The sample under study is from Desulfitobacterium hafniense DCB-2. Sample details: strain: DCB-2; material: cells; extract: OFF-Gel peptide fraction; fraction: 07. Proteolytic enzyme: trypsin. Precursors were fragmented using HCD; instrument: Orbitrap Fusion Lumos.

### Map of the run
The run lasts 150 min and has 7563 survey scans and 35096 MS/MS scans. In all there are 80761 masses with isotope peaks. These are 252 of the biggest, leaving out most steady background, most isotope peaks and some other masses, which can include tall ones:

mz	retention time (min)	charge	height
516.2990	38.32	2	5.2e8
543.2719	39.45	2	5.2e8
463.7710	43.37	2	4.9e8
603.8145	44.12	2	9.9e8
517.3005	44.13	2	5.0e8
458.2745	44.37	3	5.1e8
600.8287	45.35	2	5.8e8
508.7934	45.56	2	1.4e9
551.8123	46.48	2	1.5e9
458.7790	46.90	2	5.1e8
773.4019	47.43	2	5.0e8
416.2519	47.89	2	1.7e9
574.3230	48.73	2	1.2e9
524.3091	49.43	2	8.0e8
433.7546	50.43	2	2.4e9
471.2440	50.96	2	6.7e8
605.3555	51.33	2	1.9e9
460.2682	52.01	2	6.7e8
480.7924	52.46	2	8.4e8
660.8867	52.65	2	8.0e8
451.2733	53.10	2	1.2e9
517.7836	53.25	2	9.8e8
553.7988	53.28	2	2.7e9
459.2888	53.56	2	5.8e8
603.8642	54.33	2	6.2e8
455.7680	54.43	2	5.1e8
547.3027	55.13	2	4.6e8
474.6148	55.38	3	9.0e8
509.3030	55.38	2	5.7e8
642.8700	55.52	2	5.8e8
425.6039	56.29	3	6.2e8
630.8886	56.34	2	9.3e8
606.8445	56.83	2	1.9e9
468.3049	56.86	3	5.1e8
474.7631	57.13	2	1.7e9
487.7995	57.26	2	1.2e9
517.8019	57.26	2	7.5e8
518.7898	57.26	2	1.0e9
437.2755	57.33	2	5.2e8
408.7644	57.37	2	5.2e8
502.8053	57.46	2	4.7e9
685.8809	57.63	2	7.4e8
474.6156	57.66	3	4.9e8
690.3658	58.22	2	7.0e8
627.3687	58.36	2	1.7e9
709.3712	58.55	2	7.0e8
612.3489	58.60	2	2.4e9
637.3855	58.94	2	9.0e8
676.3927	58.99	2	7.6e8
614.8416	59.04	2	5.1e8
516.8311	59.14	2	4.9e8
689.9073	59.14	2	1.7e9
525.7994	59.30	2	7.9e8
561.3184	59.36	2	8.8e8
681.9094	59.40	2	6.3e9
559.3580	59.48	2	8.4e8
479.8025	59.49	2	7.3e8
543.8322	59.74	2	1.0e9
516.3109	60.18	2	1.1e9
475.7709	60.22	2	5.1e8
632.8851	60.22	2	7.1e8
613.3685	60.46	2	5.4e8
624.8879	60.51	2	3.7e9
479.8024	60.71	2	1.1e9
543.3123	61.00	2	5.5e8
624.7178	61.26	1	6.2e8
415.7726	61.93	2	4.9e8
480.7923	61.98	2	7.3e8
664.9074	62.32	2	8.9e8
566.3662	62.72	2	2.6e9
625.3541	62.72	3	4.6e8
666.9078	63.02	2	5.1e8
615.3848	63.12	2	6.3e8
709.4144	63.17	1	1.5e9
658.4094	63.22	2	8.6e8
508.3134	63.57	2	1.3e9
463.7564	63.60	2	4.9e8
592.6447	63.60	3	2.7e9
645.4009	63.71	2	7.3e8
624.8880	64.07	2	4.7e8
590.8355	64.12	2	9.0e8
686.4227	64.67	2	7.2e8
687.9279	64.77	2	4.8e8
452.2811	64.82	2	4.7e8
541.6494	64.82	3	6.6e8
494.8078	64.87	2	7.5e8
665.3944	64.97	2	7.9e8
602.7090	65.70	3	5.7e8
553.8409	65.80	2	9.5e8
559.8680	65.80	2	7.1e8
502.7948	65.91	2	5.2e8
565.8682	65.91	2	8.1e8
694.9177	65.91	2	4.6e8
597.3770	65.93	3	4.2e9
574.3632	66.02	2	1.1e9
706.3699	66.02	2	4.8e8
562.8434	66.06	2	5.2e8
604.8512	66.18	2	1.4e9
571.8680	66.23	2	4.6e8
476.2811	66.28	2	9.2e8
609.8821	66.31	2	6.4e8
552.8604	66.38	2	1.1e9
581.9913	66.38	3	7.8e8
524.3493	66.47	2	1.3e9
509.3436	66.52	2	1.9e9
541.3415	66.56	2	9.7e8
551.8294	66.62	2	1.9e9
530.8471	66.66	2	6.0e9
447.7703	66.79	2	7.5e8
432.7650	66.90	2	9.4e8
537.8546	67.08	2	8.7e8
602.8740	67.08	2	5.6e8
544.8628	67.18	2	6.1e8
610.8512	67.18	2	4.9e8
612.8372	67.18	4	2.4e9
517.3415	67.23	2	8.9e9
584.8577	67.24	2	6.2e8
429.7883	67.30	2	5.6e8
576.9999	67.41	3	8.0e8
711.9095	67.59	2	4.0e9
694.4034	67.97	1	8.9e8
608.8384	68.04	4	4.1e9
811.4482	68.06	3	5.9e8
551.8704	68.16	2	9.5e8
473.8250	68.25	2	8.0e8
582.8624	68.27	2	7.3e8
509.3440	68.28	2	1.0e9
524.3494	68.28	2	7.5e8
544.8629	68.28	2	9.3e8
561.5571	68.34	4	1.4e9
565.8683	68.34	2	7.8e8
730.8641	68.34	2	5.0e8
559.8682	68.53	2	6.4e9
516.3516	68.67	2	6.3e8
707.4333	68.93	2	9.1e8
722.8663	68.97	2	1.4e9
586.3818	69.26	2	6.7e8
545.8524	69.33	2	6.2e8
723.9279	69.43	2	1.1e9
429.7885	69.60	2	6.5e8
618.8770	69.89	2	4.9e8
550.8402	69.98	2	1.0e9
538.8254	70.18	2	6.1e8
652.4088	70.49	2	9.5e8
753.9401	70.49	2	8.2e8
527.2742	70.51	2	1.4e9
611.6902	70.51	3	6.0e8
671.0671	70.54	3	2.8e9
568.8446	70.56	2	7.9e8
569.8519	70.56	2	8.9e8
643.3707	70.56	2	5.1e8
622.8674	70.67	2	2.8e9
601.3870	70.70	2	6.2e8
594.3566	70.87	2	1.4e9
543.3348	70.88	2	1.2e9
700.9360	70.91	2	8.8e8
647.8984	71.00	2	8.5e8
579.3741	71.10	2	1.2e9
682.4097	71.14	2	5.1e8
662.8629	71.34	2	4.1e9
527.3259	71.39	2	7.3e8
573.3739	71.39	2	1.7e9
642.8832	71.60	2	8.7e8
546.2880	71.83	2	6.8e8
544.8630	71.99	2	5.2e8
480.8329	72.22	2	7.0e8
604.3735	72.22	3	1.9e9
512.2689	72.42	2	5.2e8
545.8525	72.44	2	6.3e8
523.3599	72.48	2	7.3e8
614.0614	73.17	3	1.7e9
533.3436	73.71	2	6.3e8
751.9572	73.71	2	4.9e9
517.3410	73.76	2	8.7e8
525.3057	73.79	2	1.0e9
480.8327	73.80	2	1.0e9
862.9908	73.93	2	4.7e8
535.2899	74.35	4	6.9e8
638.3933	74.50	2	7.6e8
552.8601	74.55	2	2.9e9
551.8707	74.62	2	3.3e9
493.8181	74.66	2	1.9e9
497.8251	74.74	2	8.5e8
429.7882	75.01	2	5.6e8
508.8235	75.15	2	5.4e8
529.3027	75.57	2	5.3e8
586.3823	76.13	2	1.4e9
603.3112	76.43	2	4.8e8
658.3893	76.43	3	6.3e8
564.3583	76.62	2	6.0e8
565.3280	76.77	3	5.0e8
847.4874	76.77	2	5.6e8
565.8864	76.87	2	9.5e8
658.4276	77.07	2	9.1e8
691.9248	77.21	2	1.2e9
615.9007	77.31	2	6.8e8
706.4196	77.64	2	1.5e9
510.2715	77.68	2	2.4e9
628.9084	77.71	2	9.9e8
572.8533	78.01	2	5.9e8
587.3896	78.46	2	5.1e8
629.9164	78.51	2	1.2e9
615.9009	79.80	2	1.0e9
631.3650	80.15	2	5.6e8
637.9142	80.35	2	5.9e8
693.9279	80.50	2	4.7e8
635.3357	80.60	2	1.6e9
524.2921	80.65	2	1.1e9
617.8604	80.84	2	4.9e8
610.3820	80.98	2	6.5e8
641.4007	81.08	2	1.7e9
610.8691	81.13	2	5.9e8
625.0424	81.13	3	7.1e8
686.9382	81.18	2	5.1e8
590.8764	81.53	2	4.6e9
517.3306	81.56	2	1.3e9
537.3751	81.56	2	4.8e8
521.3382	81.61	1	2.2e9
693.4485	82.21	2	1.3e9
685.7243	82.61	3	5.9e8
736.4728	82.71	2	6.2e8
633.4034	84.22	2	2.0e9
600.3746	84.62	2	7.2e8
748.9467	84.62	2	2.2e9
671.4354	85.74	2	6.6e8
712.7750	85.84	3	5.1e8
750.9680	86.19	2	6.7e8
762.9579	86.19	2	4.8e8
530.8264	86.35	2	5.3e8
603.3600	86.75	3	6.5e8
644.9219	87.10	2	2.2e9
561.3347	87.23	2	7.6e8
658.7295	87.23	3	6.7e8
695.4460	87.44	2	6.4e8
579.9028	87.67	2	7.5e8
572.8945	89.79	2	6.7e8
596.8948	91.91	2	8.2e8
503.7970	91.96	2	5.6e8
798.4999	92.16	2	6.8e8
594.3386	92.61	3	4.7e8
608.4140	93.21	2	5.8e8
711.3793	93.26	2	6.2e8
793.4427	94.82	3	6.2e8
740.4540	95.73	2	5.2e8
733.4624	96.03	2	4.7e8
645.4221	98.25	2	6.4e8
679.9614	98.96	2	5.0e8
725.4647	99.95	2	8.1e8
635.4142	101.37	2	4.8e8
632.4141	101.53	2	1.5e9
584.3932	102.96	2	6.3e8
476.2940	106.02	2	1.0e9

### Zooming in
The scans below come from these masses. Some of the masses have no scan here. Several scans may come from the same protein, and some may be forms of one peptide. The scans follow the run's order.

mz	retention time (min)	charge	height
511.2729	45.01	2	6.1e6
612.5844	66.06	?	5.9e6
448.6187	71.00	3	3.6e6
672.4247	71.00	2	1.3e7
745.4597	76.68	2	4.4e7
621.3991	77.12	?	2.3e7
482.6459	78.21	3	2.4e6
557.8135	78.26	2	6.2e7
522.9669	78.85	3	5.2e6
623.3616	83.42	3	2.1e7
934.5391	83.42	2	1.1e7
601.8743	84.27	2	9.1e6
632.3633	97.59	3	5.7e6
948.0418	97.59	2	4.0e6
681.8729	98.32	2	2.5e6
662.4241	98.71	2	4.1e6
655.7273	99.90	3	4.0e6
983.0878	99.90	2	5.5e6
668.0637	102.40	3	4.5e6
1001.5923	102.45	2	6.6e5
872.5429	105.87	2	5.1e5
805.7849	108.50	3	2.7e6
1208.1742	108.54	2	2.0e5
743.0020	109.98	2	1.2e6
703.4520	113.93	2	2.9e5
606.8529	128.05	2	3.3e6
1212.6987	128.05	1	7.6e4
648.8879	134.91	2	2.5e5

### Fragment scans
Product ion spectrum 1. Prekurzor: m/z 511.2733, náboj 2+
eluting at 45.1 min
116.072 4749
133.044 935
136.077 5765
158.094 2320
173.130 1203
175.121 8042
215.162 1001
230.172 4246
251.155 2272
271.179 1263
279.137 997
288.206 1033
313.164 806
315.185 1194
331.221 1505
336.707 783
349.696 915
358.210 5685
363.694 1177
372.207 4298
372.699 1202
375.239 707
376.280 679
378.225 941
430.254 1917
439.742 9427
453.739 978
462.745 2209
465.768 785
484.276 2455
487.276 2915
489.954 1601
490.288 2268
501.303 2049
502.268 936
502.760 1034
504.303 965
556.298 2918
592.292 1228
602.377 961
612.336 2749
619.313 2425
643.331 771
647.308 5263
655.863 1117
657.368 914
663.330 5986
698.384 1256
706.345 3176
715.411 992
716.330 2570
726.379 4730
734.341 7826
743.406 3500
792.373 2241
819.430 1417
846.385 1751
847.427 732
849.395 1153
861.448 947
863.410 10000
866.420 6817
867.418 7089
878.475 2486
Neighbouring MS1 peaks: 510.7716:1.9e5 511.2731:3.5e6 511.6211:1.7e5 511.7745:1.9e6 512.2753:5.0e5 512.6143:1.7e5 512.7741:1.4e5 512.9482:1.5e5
Sequence: [TMT6plex]-EAGC[Carbamidomethyl]SIR
ID confidence: 0.99
Alternatives: none
Ion assignments: 175.121 [y1+ +R], 288.206 [y2+ +I], 375.239 [y3+ +S], 592.292 [y5+ +GC[Carbamidomethyl]], 663.330 [y6+ +A], 430.254 [b2+ +[TMT6plex]-EA], 487.276 [b3+ +G], 647.308 [b4+ +C[Carbamidomethyl]], 734.341 [b5+ +S], 847.427 [b6+ +I], 158.094 [y1-NH3+], 271.179 [y2-NH3+], 358.210 [y3-NH3+], 716.330 [b5-H2O+], 331.221 [a1+], 619.313 [a4+], 706.345 [a5+], 819.430 [a6+], 502.268 [precursor-H2O++], 502.760 [precursor-NH3++], 133.044 [imm. C(cam)], 230.172 [intact tag]

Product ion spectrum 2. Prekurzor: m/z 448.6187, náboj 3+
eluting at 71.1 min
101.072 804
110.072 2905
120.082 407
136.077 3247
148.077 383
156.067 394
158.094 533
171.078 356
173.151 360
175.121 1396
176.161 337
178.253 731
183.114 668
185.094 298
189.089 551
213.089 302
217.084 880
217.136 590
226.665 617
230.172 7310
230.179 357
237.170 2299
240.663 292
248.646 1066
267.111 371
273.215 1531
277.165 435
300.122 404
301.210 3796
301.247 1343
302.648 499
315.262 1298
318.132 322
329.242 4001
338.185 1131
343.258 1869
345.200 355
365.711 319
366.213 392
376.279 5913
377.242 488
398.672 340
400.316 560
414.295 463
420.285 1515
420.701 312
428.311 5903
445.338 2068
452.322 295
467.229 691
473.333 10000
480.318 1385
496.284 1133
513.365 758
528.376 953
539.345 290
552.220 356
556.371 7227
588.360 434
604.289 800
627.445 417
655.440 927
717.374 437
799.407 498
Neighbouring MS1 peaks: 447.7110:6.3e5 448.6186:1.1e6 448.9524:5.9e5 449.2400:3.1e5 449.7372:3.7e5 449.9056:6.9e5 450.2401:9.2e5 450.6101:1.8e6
Sequence: [TMT6plex]-VVQVTDPK[TMT6plex]
ID confidence: 0.99
Alternatives: none
Ion assignments: 376.279 [y1+ +K[TMT6plex]], 473.333 [y2+ +P], 237.170 [y2++], 588.360 [y3+ +D], 329.242 [b1+ +[TMT6plex]-V], 428.311 [b2+ +V], 556.371 [b3+ +Q], 655.440 [b4+ +V], 539.345 [b3-NH3+], 301.247 [a1+], 400.316 [a2+], 528.376 [a3+], 627.445 [a4+], 185.094 [internal DP-CO], 189.089 [internal TD-CO], 213.089 [internal DP], 217.084 [internal TD], 101.072 [imm. Q], 230.172 [intact tag]

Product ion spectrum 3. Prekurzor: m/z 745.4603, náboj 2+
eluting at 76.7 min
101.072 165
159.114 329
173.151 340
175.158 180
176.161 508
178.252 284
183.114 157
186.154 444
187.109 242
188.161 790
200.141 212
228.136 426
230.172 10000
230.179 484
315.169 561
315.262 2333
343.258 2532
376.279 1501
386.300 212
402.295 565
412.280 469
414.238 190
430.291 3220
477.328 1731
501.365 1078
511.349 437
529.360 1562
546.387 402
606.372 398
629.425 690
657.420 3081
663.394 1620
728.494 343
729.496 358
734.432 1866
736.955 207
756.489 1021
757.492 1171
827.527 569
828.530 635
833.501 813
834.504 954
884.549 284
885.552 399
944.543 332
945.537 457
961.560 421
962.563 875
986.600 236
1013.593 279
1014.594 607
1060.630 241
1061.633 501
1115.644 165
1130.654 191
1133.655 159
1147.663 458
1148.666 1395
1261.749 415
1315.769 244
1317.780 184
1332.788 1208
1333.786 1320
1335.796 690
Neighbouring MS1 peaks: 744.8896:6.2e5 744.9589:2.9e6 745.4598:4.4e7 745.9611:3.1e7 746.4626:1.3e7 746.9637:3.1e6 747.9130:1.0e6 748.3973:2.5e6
Sequence: [TMT6plex]-ISVQVAGETK[TMT6plex]
ID confidence: 0.99
Alternatives: none
Ion assignments: 376.279 [y1+ +K[TMT6plex]], 477.328 [y2+ +T], 606.372 [y3+ +E], 663.394 [y4+ +G], 734.432 [y5+ +A], 833.501 [y6+ +V], 961.560 [y7+ +Q], 1060.630 [y8+ +V], 1147.663 [y9+ +S], 343.258 [b1+ +[TMT6plex]-I], 430.291 [b2+ +S], 529.360 [b3+ +V], 657.420 [b4+ +Q], 756.489 [b5+ +V], 827.527 [b6+ +A], 884.549 [b7+ +G], 1013.593 [b8+ +E], 944.543 [y7-NH3+], 412.280 [b2-H2O+], 511.349 [b3-H2O+], 315.262 [a1+], 402.295 [a2+], 501.365 [a3+], 629.425 [a4+], 728.494 [a5+], 159.114 [internal SV-CO], 187.109 [internal SV], 200.141 [internal VQ-CO], 228.136 [internal VQ], 315.169 [internal SVQ], 414.238 [internal SVQV], 101.072 [imm. Q], 230.172 [intact tag]

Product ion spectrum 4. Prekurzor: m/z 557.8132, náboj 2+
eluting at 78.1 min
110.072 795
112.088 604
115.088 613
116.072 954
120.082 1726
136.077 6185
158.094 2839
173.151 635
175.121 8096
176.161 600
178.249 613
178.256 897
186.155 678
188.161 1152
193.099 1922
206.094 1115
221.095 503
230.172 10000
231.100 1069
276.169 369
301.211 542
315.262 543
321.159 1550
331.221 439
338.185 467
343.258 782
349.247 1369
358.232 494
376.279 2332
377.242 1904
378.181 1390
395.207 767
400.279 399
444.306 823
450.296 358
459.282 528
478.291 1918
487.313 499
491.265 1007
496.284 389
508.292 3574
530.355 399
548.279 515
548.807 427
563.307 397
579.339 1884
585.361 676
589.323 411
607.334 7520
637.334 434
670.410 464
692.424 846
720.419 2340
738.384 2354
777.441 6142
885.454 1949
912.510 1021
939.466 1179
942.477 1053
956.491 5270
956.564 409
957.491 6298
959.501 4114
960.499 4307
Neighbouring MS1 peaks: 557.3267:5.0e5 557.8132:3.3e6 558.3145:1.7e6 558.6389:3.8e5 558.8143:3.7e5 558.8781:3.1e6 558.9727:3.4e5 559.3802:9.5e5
Sequence: [TMT6plex]-FTELGYR
ID confidence: 0.99
Alternatives: none
Ion assignments: 175.121 [y1+ +R], 338.185 [y2+ +Y], 395.207 [y3+ +G], 508.292 [y4+ +L], 637.334 [y5+ +E], 738.384 [y6+ +T], 377.242 [b1+ +[TMT6plex]-F], 478.291 [b2+ +T], 607.334 [b3+ +E], 720.419 [b4+ +L], 777.441 [b5+ +G], 158.094 [y1-NH3+], 321.159 [y2-NH3+], 378.181 [y3-NH3+], 491.265 [y4-NH3+], 589.323 [b3-H2O+], 349.247 [a1+], 450.296 [a2+], 579.339 [a3+], 692.424 [a4+], 548.807 [precursor-H2O++], 193.099 [internal GY-CO], 221.095 [internal GY], 231.100 [internal TE], 112.088 [imm. R-NH3], 120.082 [imm. F], 136.077 [imm. Y], 230.172 [intact tag]

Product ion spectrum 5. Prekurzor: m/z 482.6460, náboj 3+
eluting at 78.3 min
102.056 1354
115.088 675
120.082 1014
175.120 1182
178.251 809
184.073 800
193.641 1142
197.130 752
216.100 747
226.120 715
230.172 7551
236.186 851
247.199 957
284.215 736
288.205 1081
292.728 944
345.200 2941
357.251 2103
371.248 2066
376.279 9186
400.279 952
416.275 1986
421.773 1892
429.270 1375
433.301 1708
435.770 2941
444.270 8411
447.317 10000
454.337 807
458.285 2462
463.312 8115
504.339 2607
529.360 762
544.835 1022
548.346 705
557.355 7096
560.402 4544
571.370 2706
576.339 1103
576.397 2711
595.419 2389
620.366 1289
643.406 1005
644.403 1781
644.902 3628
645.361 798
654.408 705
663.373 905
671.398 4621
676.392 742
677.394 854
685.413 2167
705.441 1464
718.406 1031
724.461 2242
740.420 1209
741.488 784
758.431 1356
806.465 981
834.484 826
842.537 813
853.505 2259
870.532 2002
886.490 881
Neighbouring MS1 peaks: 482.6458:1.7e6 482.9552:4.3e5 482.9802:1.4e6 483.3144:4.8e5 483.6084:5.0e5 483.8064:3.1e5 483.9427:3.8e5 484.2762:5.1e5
Sequence: [TMT6plex]-RLIEELSK[TMT6plex]
ID confidence: 0.99
Alternatives: none
Ion assignments: 376.279 [y1+ +K[TMT6plex]], 463.312 [y2+ +S], 576.397 [y3+ +L], 705.441 [y4+ +E], 834.484 [y5+ +E], 193.641 [b1++ +[TMT6plex]-R], 741.488 [b4+ +LIE], 371.248 [b4++], 870.532 [b5+ +E], 435.770 [b5++], 595.419 [b3-NH3+], 724.461 [b4-NH3+], 853.505 [b5-NH3+], 842.537 [a5+], 102.056 [imm. E], 230.172 [intact tag]

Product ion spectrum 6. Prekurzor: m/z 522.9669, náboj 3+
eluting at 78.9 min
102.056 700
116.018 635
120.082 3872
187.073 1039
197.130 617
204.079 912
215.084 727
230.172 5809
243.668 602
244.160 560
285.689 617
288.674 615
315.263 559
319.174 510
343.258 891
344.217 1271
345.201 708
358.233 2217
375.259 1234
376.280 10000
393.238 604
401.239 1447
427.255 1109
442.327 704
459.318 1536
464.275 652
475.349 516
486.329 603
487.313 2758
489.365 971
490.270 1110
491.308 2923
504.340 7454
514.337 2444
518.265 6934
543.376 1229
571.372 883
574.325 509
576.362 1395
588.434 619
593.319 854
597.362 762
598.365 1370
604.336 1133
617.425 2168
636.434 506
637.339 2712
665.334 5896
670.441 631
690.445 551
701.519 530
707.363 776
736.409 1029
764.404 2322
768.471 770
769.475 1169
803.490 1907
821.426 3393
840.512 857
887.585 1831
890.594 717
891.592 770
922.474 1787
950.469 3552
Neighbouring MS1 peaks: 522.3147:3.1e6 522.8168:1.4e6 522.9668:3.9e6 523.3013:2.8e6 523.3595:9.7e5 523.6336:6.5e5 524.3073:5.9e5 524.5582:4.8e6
Sequence: [TMT6plex]-QC[Carbamidomethyl]FVGEIQK[TMT6plex]
ID confidence: 0.99
Alternatives: none
Ion assignments: 376.280 [y1+ +K[TMT6plex]], 504.340 [y2+ +Q], 617.425 [y3+ +I], 803.490 [y5+ +GE], 358.233 [b1+ +[TMT6plex]-Q], 518.265 [b2+ +C[Carbamidomethyl]], 665.334 [b3+ +F], 764.404 [b4+ +V], 821.426 [b5+ +G], 950.469 [b6+ +E], 486.329 [y2-H2O+], 487.313 [y2-NH3+], 244.160 [y2-NH3++], 490.270 [a2+], 637.339 [a3+], 736.409 [a4+], 922.474 [a6+], 187.073 [internal GE], 102.056 [imm. E], 120.082 [imm. F], 230.172 [intact tag]

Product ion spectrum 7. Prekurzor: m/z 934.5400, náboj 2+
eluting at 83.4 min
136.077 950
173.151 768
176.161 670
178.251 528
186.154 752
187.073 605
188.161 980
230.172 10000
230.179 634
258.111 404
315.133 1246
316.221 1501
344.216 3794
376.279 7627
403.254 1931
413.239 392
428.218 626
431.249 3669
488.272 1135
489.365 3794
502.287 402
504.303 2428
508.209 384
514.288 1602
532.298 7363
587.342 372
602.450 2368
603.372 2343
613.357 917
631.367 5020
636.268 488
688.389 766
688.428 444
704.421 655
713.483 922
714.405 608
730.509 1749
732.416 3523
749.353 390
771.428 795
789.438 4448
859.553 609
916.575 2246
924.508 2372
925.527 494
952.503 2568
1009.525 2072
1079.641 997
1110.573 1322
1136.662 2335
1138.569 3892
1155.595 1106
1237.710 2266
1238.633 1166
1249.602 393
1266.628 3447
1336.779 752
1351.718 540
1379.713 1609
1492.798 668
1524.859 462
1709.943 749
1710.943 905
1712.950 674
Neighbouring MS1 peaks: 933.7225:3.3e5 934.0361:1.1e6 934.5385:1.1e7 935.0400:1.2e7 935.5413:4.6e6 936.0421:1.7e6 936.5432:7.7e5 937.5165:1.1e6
Sequence: [TMT6plex]-NSTVTGYGEQLIK[TMT6plex]
ID confidence: 0.99
Alternatives: none
Ion assignments: 376.279 [y1+ +K[TMT6plex]], 489.365 [y2+ +I], 602.450 [y3+ +L], 730.509 [y4+ +Q], 859.553 [y5+ +E], 916.575 [y6+ +G], 1079.641 [y7+ +Y], 1136.662 [y8+ +G], 1237.710 [y9+ +T], 1336.779 [y10+ +V], 1524.859 [y12+ +ST], 344.216 [b1+ +[TMT6plex]-N], 431.249 [b2+ +S], 532.298 [b3+ +T], 631.367 [b4+ +V], 732.416 [b5+ +T], 789.438 [b6+ +G], 952.503 [b7+ +Y], 1009.525 [b8+ +G], 1138.569 [b9+ +E], 1266.628 [b10+ +Q], 1379.713 [b11+ +L], 1492.798 [b12+ +I], 713.483 [y4-NH3+], 413.239 [b2-H2O+], 514.288 [b3-H2O+], 613.357 [b4-H2O+], 714.405 [b5-H2O+], 771.428 [b6-H2O+], 1249.602 [b10-NH3+], 316.221 [a1+], 403.254 [a2+], 504.303 [a3+], 603.372 [a4+], 704.421 [a5+], 924.508 [a7+], 1110.573 [a9+], 1238.633 [a10+], 1351.718 [a11+], 925.527 [precursor-H2O++], 187.073 [internal GE], 258.111 [internal EQ], 315.133 [internal GEQ], 428.218 [internal GEQL], 136.077 [imm. Y], 230.172 [intact tag]

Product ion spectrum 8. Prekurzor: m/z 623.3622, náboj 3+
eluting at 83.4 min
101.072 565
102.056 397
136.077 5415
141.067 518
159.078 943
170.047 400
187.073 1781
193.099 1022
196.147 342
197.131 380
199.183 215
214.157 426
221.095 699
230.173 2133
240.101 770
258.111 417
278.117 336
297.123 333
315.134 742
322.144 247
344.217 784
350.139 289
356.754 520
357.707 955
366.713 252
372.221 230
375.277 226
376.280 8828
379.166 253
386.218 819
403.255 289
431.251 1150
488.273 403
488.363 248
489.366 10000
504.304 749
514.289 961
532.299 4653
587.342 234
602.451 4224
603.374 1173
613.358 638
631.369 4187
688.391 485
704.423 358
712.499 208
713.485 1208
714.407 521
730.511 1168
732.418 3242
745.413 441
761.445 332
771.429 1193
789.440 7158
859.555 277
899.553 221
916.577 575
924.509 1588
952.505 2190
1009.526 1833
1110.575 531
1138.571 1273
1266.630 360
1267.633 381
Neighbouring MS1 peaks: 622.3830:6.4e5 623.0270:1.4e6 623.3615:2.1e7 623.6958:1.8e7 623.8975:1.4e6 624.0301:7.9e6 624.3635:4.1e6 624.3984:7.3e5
The same neutral mass as scan 7, in a different charge state and at about the same time. Recurring here: that scan's b9+, b10+, y1+, y2+, y3+, y4+, y5+ and y6+.
Sequence: [TMT6plex]-NSTVTGYGEQLIK[TMT6plex]
ID confidence: 0.99
Alternatives: none
Ion assignments: 376.280 [y1+ +K[TMT6plex]], 489.366 [y2+ +I], 602.451 [y3+ +L], 730.511 [y4+ +Q], 859.555 [y5+ +E], 916.577 [y6+ +G], 344.217 [b1+ +[TMT6plex]-N], 431.251 [b2+ +S], 532.299 [b3+ +T], 631.369 [b4+ +V], 732.418 [b5+ +T], 789.440 [b6+ +G], 952.505 [b7+ +Y], 1009.526 [b8+ +G], 1138.571 [b9+ +E], 1266.630 [b10+ +Q], 712.499 [y4-H2O+], 713.485 [y4-NH3+], 899.553 [y6-NH3+], 514.289 [b3-H2O+], 613.358 [b4-H2O+], 714.407 [b5-H2O+], 771.429 [b6-H2O+], 403.255 [a2+], 504.304 [a3+], 603.374 [a4+], 704.423 [a5+], 761.445 [a6+], 924.509 [a7+], 1110.575 [a9+], 141.067 [internal TG-H2O], 159.078 [internal TG], 187.073 [internal GE], 193.099 [internal GY-CO], 221.095 [internal GY], 240.101 [internal EQ-H2O], 258.111 [internal EQ], 278.117 [internal GYG], 297.123 [internal GEQ-H2O], 315.134 [internal GEQ], 322.144 [internal TGY], 350.139 [internal YGE], 379.166 [internal TGYG], 101.072 [imm. Q], 102.056 [imm. E], 136.077 [imm. Y], 230.173 [intact tag], 1267.633 [b10+ M+1]

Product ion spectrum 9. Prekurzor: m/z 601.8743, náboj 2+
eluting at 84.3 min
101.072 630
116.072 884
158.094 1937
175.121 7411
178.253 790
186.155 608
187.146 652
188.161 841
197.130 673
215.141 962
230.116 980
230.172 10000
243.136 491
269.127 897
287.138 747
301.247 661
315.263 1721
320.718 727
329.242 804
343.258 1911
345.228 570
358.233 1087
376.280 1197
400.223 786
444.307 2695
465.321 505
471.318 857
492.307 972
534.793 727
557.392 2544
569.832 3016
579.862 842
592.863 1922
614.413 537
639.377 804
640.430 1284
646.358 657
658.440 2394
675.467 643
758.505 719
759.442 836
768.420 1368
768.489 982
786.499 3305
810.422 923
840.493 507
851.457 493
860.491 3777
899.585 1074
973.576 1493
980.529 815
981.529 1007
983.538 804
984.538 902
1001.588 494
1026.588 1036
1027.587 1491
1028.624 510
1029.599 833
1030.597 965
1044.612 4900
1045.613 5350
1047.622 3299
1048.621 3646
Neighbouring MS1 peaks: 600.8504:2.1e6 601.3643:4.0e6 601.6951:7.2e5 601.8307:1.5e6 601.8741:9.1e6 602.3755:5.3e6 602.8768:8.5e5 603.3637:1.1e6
Sequence: [TMT6plex]-ITLTQLER
ID confidence: 0.99
Alternatives: none
Ion assignments: 175.121 [y1+ +R], 646.358 [y5+], 759.442 [y6+ +L], 860.491 [y7+ +T], 343.258 [b1+ +[TMT6plex]-I], 444.307 [b2+ +T], 557.392 [b3+ +L], 658.440 [b4+ +T], 786.499 [b5+ +Q], 899.585 [b6+ +L], 1028.624 [b7+ +E], 158.094 [y1-NH3+], 287.138 [y2-NH3+], 400.223 [y3-NH3+], 640.430 [b4-H2O+], 768.489 [b5-H2O+], 315.263 [a1+], 758.505 [a5+], 101.072 [imm. Q], 230.172 [intact tag]

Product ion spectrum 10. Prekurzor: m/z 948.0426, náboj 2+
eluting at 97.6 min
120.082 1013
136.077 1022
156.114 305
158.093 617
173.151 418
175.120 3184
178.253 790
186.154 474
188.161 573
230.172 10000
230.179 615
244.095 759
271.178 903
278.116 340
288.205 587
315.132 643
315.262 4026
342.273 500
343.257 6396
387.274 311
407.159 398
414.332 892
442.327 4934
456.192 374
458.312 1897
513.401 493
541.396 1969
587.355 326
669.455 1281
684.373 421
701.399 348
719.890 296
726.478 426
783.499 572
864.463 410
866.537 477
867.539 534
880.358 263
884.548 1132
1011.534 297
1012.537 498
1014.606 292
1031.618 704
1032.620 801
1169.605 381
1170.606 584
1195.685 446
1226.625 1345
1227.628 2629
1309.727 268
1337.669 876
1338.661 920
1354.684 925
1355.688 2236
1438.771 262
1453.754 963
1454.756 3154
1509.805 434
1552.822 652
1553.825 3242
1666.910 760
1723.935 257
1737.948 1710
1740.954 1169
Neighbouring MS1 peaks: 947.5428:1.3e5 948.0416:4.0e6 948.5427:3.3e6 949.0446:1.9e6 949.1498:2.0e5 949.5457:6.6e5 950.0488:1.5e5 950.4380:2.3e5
Sequence: [TMT6plex]-IVVQGGTFYNEAVLR
ID confidence: 0.99
Alternatives: none
Ion assignments: 175.120 [y1+ +R], 288.205 [y2+ +L], 387.274 [y3+ +V], 458.312 [y4+ +A], 587.355 [y5+ +E], 701.399 [y6+ +N], 864.463 [y7+ +Y], 1011.534 [y8+ +F], 1169.605 [y10+ +GT], 1226.625 [y11+ +G], 1354.684 [y12+ +Q], 1453.754 [y13+ +V], 1552.822 [y14+ +V], 343.257 [b1+ +[TMT6plex]-I], 442.327 [b2+ +V], 541.396 [b3+ +V], 669.455 [b4+ +Q], 726.478 [b5+ +G], 783.499 [b6+ +G], 884.548 [b7+ +T], 1031.618 [b8+ +F], 158.093 [y1-NH3+], 271.178 [y2-NH3+], 684.373 [y6-NH3+], 1337.669 [y12-NH3+], 866.537 [b7-H2O+], 315.262 [a1+], 414.332 [a2+], 513.401 [a3+], 244.095 [internal NE], 278.116 [internal YN], 315.132 [internal NEA], 407.159 [internal YNE], 120.082 [imm. F], 136.077 [imm. Y], 230.172 [intact tag], 1032.620 [b8+ M+1], 1338.661 [y12-NH3+ M+1]

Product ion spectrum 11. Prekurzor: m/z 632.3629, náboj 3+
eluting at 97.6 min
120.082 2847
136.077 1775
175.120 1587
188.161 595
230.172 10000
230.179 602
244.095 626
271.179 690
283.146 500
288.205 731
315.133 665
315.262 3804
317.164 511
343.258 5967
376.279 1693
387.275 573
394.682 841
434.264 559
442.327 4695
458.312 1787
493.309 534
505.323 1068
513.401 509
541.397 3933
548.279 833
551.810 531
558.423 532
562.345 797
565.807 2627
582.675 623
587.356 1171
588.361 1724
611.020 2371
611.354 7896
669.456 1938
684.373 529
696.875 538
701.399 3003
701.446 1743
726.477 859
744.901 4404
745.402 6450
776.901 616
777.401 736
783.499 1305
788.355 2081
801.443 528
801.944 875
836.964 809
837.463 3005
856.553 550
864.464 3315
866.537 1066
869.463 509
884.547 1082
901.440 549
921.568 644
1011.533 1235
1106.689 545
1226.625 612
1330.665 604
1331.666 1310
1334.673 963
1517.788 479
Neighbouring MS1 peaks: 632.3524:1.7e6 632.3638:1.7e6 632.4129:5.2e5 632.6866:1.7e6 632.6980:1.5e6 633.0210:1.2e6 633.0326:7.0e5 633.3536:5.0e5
The same neutral mass as scan 10, in a different charge state and at about the same time. Shared peaks include scan 10's y2+, y3+, y4+, y5+, y6+, y7+, y8+ and y11+.
Sequence: [TMT6plex]-IVVQGGTFYNEAVLR
ID confidence: 0.99
Alternatives: none
Ion assignments: 175.120 [y1+ +R], 288.205 [y2+ +L], 387.275 [y3+ +V], 458.312 [y4+ +A], 587.356 [y5+ +E], 701.399 [y6+ +N], 864.464 [y7+ +Y], 1011.533 [y8+ +F], 1226.625 [y11+ +GGT], 343.258 [b1+ +[TMT6plex]-I], 442.327 [b2+ +V], 541.397 [b3+ +V], 669.456 [b4+ +Q], 726.477 [b5+ +G], 783.499 [b6+ +G], 884.547 [b7+ +T], 271.179 [y2-NH3+], 684.373 [y6-NH3+], 548.279 [y9-NH3++], 866.537 [b7-H2O+], 315.262 [a1+], 513.401 [a3+], 856.553 [a7+], 244.095 [internal NE], 315.133 [internal NEA], 120.082 [imm. F], 136.077 [imm. Y], 230.172 [intact tag]

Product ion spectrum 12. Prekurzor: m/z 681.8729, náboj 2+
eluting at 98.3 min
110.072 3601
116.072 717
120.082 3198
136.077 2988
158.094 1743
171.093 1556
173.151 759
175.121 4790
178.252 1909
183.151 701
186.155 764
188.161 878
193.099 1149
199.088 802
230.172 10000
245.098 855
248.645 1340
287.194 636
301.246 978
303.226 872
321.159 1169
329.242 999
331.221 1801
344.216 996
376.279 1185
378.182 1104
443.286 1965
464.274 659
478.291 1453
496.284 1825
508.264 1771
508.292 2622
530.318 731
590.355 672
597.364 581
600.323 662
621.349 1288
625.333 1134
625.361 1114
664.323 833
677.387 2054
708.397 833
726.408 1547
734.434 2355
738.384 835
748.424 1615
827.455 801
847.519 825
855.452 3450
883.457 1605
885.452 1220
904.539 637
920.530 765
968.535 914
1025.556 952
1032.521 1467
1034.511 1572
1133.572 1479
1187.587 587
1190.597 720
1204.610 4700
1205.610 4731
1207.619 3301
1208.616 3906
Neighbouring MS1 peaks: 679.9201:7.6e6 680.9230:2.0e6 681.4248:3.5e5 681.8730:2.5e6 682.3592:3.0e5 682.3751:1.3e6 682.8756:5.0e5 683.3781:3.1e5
Relative to scan 4, this peptide measures about 248.12 Da heavier. The peaks in common include that scan's y1+, y4+ and y6+. Shifted by that mass: that scan's b1+ to 625.361 (b3+ here), b2+ to 726.408 (b4+ here), b3+ to 855.452 (b5+ here), b4+ to 968.535 (b6+ here), b5+ to 1025.556 (b7+ here).
Sequence: [TMT6plex]-TFFTELGYR
ID confidence: 0.99
Alternatives: none
Ion assignments: 175.121 [y1+ +R], 508.292 [y4+ +LGY], 738.384 [y6+ +TE], 885.452 [y7+ +F], 1032.521 [y8+ +F], 331.221 [b1+ +[TMT6plex]-T], 478.291 [b2+ +F], 625.361 [b3+ +F], 726.408 [b4+ +T], 855.452 [b5+ +E], 968.535 [b6+ +L], 1025.556 [b7+ +G], 158.094 [y1-NH3+], 321.159 [y2-NH3+], 378.182 [y3-NH3+], 708.397 [b4-H2O+], 303.226 [a1+], 597.364 [a3+], 827.455 [a5+], 120.082 [imm. F], 136.077 [imm. Y], 230.172 [intact tag]

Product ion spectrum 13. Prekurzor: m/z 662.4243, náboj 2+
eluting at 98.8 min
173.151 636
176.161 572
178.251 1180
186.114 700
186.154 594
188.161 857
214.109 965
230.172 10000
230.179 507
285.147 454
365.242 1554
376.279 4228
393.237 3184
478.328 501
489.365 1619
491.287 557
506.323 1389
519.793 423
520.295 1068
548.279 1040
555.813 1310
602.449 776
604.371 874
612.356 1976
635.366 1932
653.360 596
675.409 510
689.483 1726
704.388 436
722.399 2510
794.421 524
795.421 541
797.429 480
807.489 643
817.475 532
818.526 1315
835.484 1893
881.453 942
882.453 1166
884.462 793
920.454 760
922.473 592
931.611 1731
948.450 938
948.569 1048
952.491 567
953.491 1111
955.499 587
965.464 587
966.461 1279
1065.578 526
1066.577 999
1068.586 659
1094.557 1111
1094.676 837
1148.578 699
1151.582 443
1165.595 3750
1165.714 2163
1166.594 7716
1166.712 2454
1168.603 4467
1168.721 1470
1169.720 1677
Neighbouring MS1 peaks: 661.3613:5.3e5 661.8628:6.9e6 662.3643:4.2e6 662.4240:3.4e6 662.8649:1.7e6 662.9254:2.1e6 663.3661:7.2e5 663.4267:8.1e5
Sequence: [TMT6plex]-YIESLLK[TMT6plex]
ID confidence: 0.99
Alternatives: none
Ion assignments: 376.279 [y1+ +K[TMT6plex]], 489.365 [y2+ +L], 602.449 [y3+ +L], 689.483 [y4+ +S], 818.526 [y5+ +E], 931.611 [y6+ +I], 393.237 [b1+ +[TMT6plex]-Y], 506.323 [b2+ +I], 635.366 [b3+ +E], 722.399 [b4+ +S], 835.484 [b5+ +L], 948.569 [b6+ +L], 704.388 [b4-H2O+], 817.475 [b5-H2O+], 365.242 [a1+], 478.328 [a2+], 807.489 [a5+], 230.172 [intact tag]

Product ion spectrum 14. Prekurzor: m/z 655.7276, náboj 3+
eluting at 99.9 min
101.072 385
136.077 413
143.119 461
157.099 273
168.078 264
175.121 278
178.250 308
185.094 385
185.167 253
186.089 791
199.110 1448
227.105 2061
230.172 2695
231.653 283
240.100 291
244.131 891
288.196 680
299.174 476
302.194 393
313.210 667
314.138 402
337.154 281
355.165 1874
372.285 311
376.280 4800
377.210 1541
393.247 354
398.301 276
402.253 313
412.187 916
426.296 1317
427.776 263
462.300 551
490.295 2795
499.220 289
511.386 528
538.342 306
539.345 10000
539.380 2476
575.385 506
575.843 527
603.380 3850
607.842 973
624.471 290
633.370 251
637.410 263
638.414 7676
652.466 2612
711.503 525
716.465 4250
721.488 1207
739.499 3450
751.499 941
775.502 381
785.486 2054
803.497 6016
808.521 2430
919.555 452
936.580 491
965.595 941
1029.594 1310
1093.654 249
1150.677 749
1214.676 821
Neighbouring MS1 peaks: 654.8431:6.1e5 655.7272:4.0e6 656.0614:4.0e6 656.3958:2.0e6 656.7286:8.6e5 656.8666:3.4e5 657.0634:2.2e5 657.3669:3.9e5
Sequence: [TMT6plex]-M[Oxidation]IILSPEQGIVYK[TMT6plex]
ID confidence: 0.99
Alternatives: none
Ion assignments: 376.280 [y1+ +K[TMT6plex]], 539.345 [y2+ +Y], 638.414 [y3+ +V], 751.499 [y4+ +I], 808.521 [y5+ +G], 936.580 [y6+ +Q], 377.210 [b1+ +[TMT6plex]-M[Oxidation]], 490.295 [b2+ +I], 603.380 [b3+ +I], 716.465 [b4+ +L], 803.497 [b5+ +S], 1029.594 [b7+ +PE], 1214.676 [b9+ +QG], 919.555 [y6-NH3+], 426.296 [b2-CH4SO+], 539.380 [b3-CH4SO+], 652.466 [b4-CH4SO+], 739.499 [b5-CH4SO+], 785.486 [b5-H2O+], 965.595 [b7-CH4SO+], 1093.654 [b8-CH4SO+], 1150.677 [b9-CH4SO+], 462.300 [a2+], 575.385 [a3+], 775.502 [a5+], 157.099 [internal SP-CO], 185.094 [internal SP], 186.089 [internal QG], 199.110 [internal PE-CO], 227.105 [internal PE], 299.174 [internal QGI], 314.138 [internal SPE], 337.154 [internal PEQ-H2O], 355.165 [internal PEQ], 412.187 [internal PEQG], 101.072 [imm. Q], 136.077 [imm. Y], 230.172 [intact tag]

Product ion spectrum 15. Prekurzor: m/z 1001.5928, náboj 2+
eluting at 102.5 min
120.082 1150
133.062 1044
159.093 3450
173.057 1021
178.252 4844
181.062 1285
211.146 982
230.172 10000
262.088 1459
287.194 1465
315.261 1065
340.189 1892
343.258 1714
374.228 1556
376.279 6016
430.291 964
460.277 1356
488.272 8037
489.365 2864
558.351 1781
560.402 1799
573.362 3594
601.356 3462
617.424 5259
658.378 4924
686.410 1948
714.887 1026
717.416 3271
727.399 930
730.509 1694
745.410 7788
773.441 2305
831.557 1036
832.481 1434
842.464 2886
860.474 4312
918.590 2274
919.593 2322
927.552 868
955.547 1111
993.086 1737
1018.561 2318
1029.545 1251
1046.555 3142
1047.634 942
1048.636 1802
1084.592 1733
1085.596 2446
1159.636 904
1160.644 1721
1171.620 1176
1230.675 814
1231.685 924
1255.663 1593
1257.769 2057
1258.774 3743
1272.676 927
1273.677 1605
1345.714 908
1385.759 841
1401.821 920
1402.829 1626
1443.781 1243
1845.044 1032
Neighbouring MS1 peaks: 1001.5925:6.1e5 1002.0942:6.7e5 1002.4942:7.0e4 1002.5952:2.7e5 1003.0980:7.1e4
Sequence: [TMT6plex]-GSNLGSPLESTIGALK[TMT6plex]
ID confidence: 0.99
Alternatives: none
Ion assignments: 376.279 [y1+ +K[TMT6plex]], 489.365 [y2+ +L], 560.402 [y3+ +A], 617.424 [y4+ +G], 730.509 [y5+ +I], 831.557 [y6+ +T], 918.590 [y7+ +S], 1047.634 [y8+ +E], 1257.769 [y10+ +PL], 1401.821 [y12+ +GS], 287.194 [b1+ +[TMT6plex]-G], 374.228 [b2+ +S], 488.272 [b3+ +N], 601.356 [b4+ +L], 658.378 [b5+ +G], 745.410 [b6+ +S], 842.464 [b7+ +P], 955.547 [b8+ +L], 1084.592 [b9+ +E], 1171.620 [b10+ +S], 1272.676 [b11+ +T], 1385.759 [b12+ +I], 727.399 [b6-H2O+], 460.277 [a3+], 573.362 [a4+], 717.416 [a6+], 927.552 [a8+], 993.086 [precursor-NH3++], 211.146 [internal PL], 340.189 [internal PLE], 230.172 [intact tag], 919.593 [y7+ M+1]

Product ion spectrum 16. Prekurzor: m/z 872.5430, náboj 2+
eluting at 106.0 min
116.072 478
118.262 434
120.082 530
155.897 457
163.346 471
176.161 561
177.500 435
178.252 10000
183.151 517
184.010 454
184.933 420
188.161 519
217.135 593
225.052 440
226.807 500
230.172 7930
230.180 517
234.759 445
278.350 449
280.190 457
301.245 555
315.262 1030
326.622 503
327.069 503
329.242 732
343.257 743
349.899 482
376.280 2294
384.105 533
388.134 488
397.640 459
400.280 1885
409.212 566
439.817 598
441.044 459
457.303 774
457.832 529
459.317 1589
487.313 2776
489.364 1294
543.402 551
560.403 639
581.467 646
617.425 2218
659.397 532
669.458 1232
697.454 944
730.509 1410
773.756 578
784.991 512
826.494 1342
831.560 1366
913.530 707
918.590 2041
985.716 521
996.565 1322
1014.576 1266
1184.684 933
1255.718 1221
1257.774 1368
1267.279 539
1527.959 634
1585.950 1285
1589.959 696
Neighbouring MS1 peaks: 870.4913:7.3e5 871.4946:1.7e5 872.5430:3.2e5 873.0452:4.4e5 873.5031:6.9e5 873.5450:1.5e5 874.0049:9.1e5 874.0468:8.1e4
Compared with scan 15, the neutral mass is about 258.10 Da lighter. The peaks in common include that scan's y1+, y2+, y3+, y4+, y5+, y6+, y7+ and y10+. Moved by the same mass: that scan's b4+ to 343.257 (b1+ here), b5+ to 400.280 (b2+ here), b6+ to 487.313 (b3+ here), b8+ to 697.454 (b5+ here), b9+ to 826.494 (b6+ here).
Sequence: [TMT6plex]-LGSPLESTIGALK[TMT6plex]
ID confidence: 0.99
Alternatives: none
Ion assignments: 376.280 [y1+ +K[TMT6plex]], 489.364 [y2+ +L], 560.403 [y3+ +A], 617.425 [y4+ +G], 730.509 [y5+ +I], 831.560 [y6+ +T], 918.590 [y7+ +S], 1257.774 [y10+ +PLE], 343.257 [b1+ +[TMT6plex]-L], 400.280 [b2+ +G], 487.313 [b3+ +S], 697.454 [b5+ +PL], 826.494 [b6+ +E], 913.530 [b7+ +S], 1014.576 [b8+ +T], 1184.684 [b10+ +IG], 1255.718 [b11+ +A], 996.565 [b8-H2O+], 315.262 [a1+], 459.317 [a3+], 669.458 [a5+], 230.172 [intact tag]

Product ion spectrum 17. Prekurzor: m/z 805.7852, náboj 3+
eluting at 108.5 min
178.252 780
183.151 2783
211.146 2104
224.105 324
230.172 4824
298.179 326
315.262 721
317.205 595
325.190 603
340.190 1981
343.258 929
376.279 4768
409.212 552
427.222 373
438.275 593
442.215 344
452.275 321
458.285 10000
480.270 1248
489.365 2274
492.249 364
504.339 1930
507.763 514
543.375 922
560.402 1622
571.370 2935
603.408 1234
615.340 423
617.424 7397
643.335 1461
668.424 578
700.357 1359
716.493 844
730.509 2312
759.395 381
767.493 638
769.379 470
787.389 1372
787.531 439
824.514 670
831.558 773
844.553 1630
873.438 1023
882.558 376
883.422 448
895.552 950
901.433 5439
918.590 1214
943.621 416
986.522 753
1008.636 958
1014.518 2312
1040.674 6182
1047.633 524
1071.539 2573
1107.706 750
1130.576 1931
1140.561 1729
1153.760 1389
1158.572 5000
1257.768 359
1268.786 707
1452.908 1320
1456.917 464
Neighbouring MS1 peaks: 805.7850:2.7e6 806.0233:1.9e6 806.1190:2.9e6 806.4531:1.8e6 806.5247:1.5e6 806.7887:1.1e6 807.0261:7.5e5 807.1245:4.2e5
Compared with scan 15, this peptide measures about 413.16 Da heavier. Recurring here: scan 15's y2+, y3+, y4+, y5+, y6+, y7+, y8+ and y10+. Moved by the same mass: scan 15's b1+ to 700.357 (b4+ here), b2+ to 787.389 (b5+ here), b3+ to 901.433 (b6+ here), b4+ to 1014.518 (b7+ here), b5+ to 1071.539 (b8+ here).
Sequence: [TMT6plex]-SYYGSNLGSPLESTIGALK[TMT6plex]
ID confidence: 0.99
Alternatives: none
Ion assignments: 376.279 [y1+ +K[TMT6plex]], 489.365 [y2+ +L], 560.402 [y3+ +A], 617.424 [y4+ +G], 730.509 [y5+ +I], 831.558 [y6+ +T], 918.590 [y7+ +S], 1047.633 [y8+ +E], 1257.768 [y10+ +PL], 317.205 [b1+ +[TMT6plex]-S], 480.270 [b2+ +Y], 643.335 [b3+ +Y], 700.357 [b4+ +G], 787.389 [b5+ +S], 901.433 [b6+ +N], 1014.518 [b7+ +L], 1071.539 [b8+ +G], 1158.572 [b9+ +S], 543.375 [y3-NH3+], 769.379 [b5-H2O+], 883.422 [b6-H2O+], 1140.561 [b9-H2O+], 452.275 [a2+], 615.340 [a3+], 759.395 [a5+], 873.438 [a6+], 986.522 [a7+], 1130.576 [a9+], 183.151 [internal PL-CO], 211.146 [internal PL], 298.179 [internal SPL], 340.190 [internal PLE], 427.222 [internal SPLE], 230.172 [intact tag]

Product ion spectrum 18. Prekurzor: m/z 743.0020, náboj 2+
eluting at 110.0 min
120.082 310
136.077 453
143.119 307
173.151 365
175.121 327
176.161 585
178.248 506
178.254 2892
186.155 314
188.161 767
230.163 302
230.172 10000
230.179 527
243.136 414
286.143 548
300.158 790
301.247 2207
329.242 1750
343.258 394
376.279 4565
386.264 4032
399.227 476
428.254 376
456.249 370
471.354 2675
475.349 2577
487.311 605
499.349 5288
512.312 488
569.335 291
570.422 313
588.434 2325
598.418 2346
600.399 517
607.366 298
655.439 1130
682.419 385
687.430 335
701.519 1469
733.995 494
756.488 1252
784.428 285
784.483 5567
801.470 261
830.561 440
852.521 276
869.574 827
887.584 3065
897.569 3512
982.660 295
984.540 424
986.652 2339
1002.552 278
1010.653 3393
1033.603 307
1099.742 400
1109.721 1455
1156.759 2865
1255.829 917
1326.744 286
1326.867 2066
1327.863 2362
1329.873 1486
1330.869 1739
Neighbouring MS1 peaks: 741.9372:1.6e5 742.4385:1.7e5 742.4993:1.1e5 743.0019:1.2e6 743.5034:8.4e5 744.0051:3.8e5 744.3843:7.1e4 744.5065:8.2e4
Sequence: [TMT6plex]-VGIVGEILVK[TMT6plex]
ID confidence: 0.99
Alternatives: none
Ion assignments: 376.279 [y1+ +K[TMT6plex]], 475.349 [y2+ +V], 588.434 [y3+ +L], 701.519 [y4+ +I], 830.561 [y5+ +E], 887.584 [y6+ +G], 986.652 [y7+ +V], 1099.742 [y8+ +I], 1156.759 [y9+ +G], 329.242 [b1+ +[TMT6plex]-V], 386.264 [b2+ +G], 499.349 [b3+ +I], 598.418 [b4+ +V], 655.439 [b5+ +G], 784.483 [b6+ +E], 897.569 [b7+ +I], 1010.653 [b8+ +L], 1109.721 [b9+ +V], 570.422 [y3-H2O+], 869.574 [y6-H2O+], 301.247 [a1+], 471.354 [a3+], 756.488 [a6+], 982.660 [a8+], 733.995 [precursor-H2O++], 243.136 [internal EI], 286.143 [internal VGE], 300.158 [internal GEI], 399.227 [internal IVGE], 230.172 [intact tag]

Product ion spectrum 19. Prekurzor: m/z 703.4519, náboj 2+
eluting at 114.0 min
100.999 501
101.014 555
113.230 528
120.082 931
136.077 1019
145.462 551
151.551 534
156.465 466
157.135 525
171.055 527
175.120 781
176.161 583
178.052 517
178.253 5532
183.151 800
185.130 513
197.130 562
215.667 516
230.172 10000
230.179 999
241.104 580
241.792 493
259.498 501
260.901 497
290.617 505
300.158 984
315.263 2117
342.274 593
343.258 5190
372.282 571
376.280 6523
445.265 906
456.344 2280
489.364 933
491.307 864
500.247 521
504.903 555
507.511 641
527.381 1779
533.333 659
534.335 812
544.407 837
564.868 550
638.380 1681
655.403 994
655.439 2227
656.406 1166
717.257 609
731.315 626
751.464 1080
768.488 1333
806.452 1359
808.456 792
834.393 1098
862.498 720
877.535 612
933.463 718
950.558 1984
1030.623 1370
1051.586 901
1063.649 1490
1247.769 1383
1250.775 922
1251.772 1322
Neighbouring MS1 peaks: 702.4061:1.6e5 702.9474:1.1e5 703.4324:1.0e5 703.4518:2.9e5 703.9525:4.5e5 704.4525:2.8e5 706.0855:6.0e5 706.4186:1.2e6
Sequence: [TMT6plex]-LIAQLFDK[TMT6plex]
ID confidence: 0.99
Alternatives: none
Ion assignments: 376.280 [y1+ +K[TMT6plex]], 491.307 [y2+ +D], 638.380 [y3+ +F], 751.464 [y4+ +L], 950.558 [y6+ +AQ], 1063.649 [y7+ +I], 343.258 [b1+ +[TMT6plex]-L], 456.344 [b2+ +I], 527.381 [b3+ +A], 655.439 [b4+ +Q], 1030.623 [b7+ +LFD], 862.498 [y5-NH3+], 315.263 [a1+], 120.082 [imm. F], 230.172 [intact tag]

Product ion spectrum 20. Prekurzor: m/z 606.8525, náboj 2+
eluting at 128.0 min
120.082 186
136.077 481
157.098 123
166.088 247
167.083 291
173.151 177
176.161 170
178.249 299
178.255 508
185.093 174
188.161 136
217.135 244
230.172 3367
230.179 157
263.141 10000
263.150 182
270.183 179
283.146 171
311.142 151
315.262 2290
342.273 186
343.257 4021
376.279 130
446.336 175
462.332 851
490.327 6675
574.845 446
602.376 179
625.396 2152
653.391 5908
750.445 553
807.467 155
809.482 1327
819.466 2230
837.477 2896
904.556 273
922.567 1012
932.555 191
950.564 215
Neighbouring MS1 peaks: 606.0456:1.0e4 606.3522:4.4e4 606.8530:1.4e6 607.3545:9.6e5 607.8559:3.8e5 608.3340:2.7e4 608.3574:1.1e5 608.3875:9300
Sequence: [TMT6plex]-IFYPSIPF
ID confidence: 0.99
Alternatives: none
Ion assignments: 166.088 [y1+ +F], 263.141 [y2+ +P], 343.257 [b1+ +[TMT6plex]-I], 490.327 [b2+ +F], 653.391 [b3+ +Y], 750.445 [b4+ +P], 837.477 [b5+ +S], 950.564 [b6+ +I], 819.466 [b5-H2O+], 932.555 [b6-H2O+], 315.262 [a1+], 462.332 [a2+], 625.396 [a3+], 809.482 [a5+], 922.567 [a6+], 157.098 [internal PS-CO], 167.083 [internal PS-H2O], 185.093 [internal PS], 283.146 [internal FY-CO], 311.142 [internal FY], 120.082 [imm. F], 136.077 [imm. Y], 230.172 [intact tag]

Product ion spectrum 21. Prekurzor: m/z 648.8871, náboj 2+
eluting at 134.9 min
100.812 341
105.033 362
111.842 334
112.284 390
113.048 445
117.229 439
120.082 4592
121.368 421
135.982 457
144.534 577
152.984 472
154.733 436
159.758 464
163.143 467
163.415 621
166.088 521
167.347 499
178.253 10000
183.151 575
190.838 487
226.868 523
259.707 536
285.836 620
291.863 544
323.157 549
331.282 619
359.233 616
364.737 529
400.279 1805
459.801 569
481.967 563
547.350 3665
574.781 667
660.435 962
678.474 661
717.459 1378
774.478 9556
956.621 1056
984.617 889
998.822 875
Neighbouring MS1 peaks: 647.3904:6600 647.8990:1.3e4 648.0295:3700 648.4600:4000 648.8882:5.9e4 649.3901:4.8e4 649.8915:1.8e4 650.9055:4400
Sequence: [TMT6plex]-VAFLGGPLFF
ID confidence: 0.99
Alternatives: none
Ion assignments: 166.088 [y1+ +F], 400.279 [b2+ +[TMT6plex]-VA], 547.350 [b3+ +F], 660.435 [b4+ +L], 717.459 [b5+ +G], 774.478 [b6+ +G], 984.617 [b8+ +PL], 956.621 [a8+], 120.082 [imm. F]

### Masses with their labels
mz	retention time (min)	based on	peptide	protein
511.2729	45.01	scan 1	[TMT6plex]-EAGC[Carbamidomethyl]SIR	Helix-turn-helix domain protein (B8FZ44)
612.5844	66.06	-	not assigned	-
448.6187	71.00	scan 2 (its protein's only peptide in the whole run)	[TMT6plex]-VVQVTDPK[TMT6plex]	Methylated DNA-protein cysteine methyltransferase (B8FTB7) (rests on one peptide)
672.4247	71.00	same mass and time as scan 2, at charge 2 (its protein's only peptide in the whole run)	[TMT6plex]-VVQVTDPK[TMT6plex]	Methylated DNA-protein cysteine methyltransferase (B8FTB7) (rests on one peptide)
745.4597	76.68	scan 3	[TMT6plex]-ISVQVAGETK[TMT6plex]	rplY
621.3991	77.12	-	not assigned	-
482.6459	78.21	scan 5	[TMT6plex]-RLIEELSK[TMT6plex]	CoA-substrate-specific enzyme activase (B8FYN3)
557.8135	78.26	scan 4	[TMT6plex]-FTELGYR	CoA-substrate-specific enzyme activase (B8FYN3)
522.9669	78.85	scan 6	[TMT6plex]-QC[Carbamidomethyl]FVGEIQK[TMT6plex]	rplY
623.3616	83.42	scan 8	[TMT6plex]-NSTVTGYGEQLIK[TMT6plex]	CoA-substrate-specific enzyme activase (B8FYN3)
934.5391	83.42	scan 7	[TMT6plex]-NSTVTGYGEQLIK[TMT6plex]	CoA-substrate-specific enzyme activase (B8FYN3)
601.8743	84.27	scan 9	[TMT6plex]-ITLTQLER	Helix-turn-helix domain protein (B8FZ44)
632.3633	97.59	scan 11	[TMT6plex]-IVVQGGTFYNEAVLR	CoA-substrate-specific enzyme activase (B8FYN3)
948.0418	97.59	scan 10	[TMT6plex]-IVVQGGTFYNEAVLR	CoA-substrate-specific enzyme activase (B8FYN3)
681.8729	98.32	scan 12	[TMT6plex]-TFFTELGYR	CoA-substrate-specific enzyme activase (B8FYN3)
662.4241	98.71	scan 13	[TMT6plex]-YIESLLK[TMT6plex]	Helix-turn-helix domain protein (B8FZ44)
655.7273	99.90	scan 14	[TMT6plex]-M[Oxidation]IILSPEQGIVYK[TMT6plex]	CoA-substrate-specific enzyme activase (B8FYN3)
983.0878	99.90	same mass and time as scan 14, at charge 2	[TMT6plex]-M[Oxidation]IILSPEQGIVYK[TMT6plex]	CoA-substrate-specific enzyme activase (B8FYN3)
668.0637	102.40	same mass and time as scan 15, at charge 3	[TMT6plex]-GSNLGSPLESTIGALK[TMT6plex]	CoA-substrate-specific enzyme activase (B8FYN3)
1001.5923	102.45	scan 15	[TMT6plex]-GSNLGSPLESTIGALK[TMT6plex]	CoA-substrate-specific enzyme activase (B8FYN3)
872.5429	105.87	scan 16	[TMT6plex]-LGSPLESTIGALK[TMT6plex]	CoA-substrate-specific enzyme activase (B8FYN3)
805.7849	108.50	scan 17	[TMT6plex]-SYYGSNLGSPLESTIGALK[TMT6plex]	CoA-substrate-specific enzyme activase (B8FYN3)
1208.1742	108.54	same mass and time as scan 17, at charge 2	[TMT6plex]-SYYGSNLGSPLESTIGALK[TMT6plex]	CoA-substrate-specific enzyme activase (B8FYN3)
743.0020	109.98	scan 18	[TMT6plex]-VGIVGEILVK[TMT6plex]	CoA-substrate-specific enzyme activase (B8FYN3)
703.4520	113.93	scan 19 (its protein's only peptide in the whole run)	[TMT6plex]-LIAQLFDK[TMT6plex]	Cell filamentation protein Fic (B8FP17) (rests on one peptide)
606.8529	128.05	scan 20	[TMT6plex]-IFYPSIPF	CoA-substrate-specific enzyme activase (B8FYN3)
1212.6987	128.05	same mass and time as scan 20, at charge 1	[TMT6plex]-IFYPSIPF	CoA-substrate-specific enzyme activase (B8FYN3)
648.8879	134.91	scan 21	[TMT6plex]-VAFLGGPLFF	CoA-substrate-specific enzyme activase (B8FYN3)

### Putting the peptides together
- Scans 1, 9 and 13: 3 peptides of Helix-turn-helix domain protein (Dhaf_4801, B8FZ44). These scans cover residues 14-21, 68-74 and 112-118 of its 261 residues.
- Scans 3 and 6: 2 peptides of Large ribosomal subunit protein bL25 (rplY, B8FW28). These scans cover residues 58-76 of its 179 residues.
- Scans 4, 5, 7, 8, 10, 11, 12, 14, 15, 16, 17, 18, 20 and 21: 12 peptides of CoA-substrate-specific enzyme activase (Dhaf_2933, B8FYN3). These scans cover residues 18-30, 211-220, 345-363, 377-389, 534-548, 689-697, 743-750, 804-811 and 1218-1227 of its 1415 residues.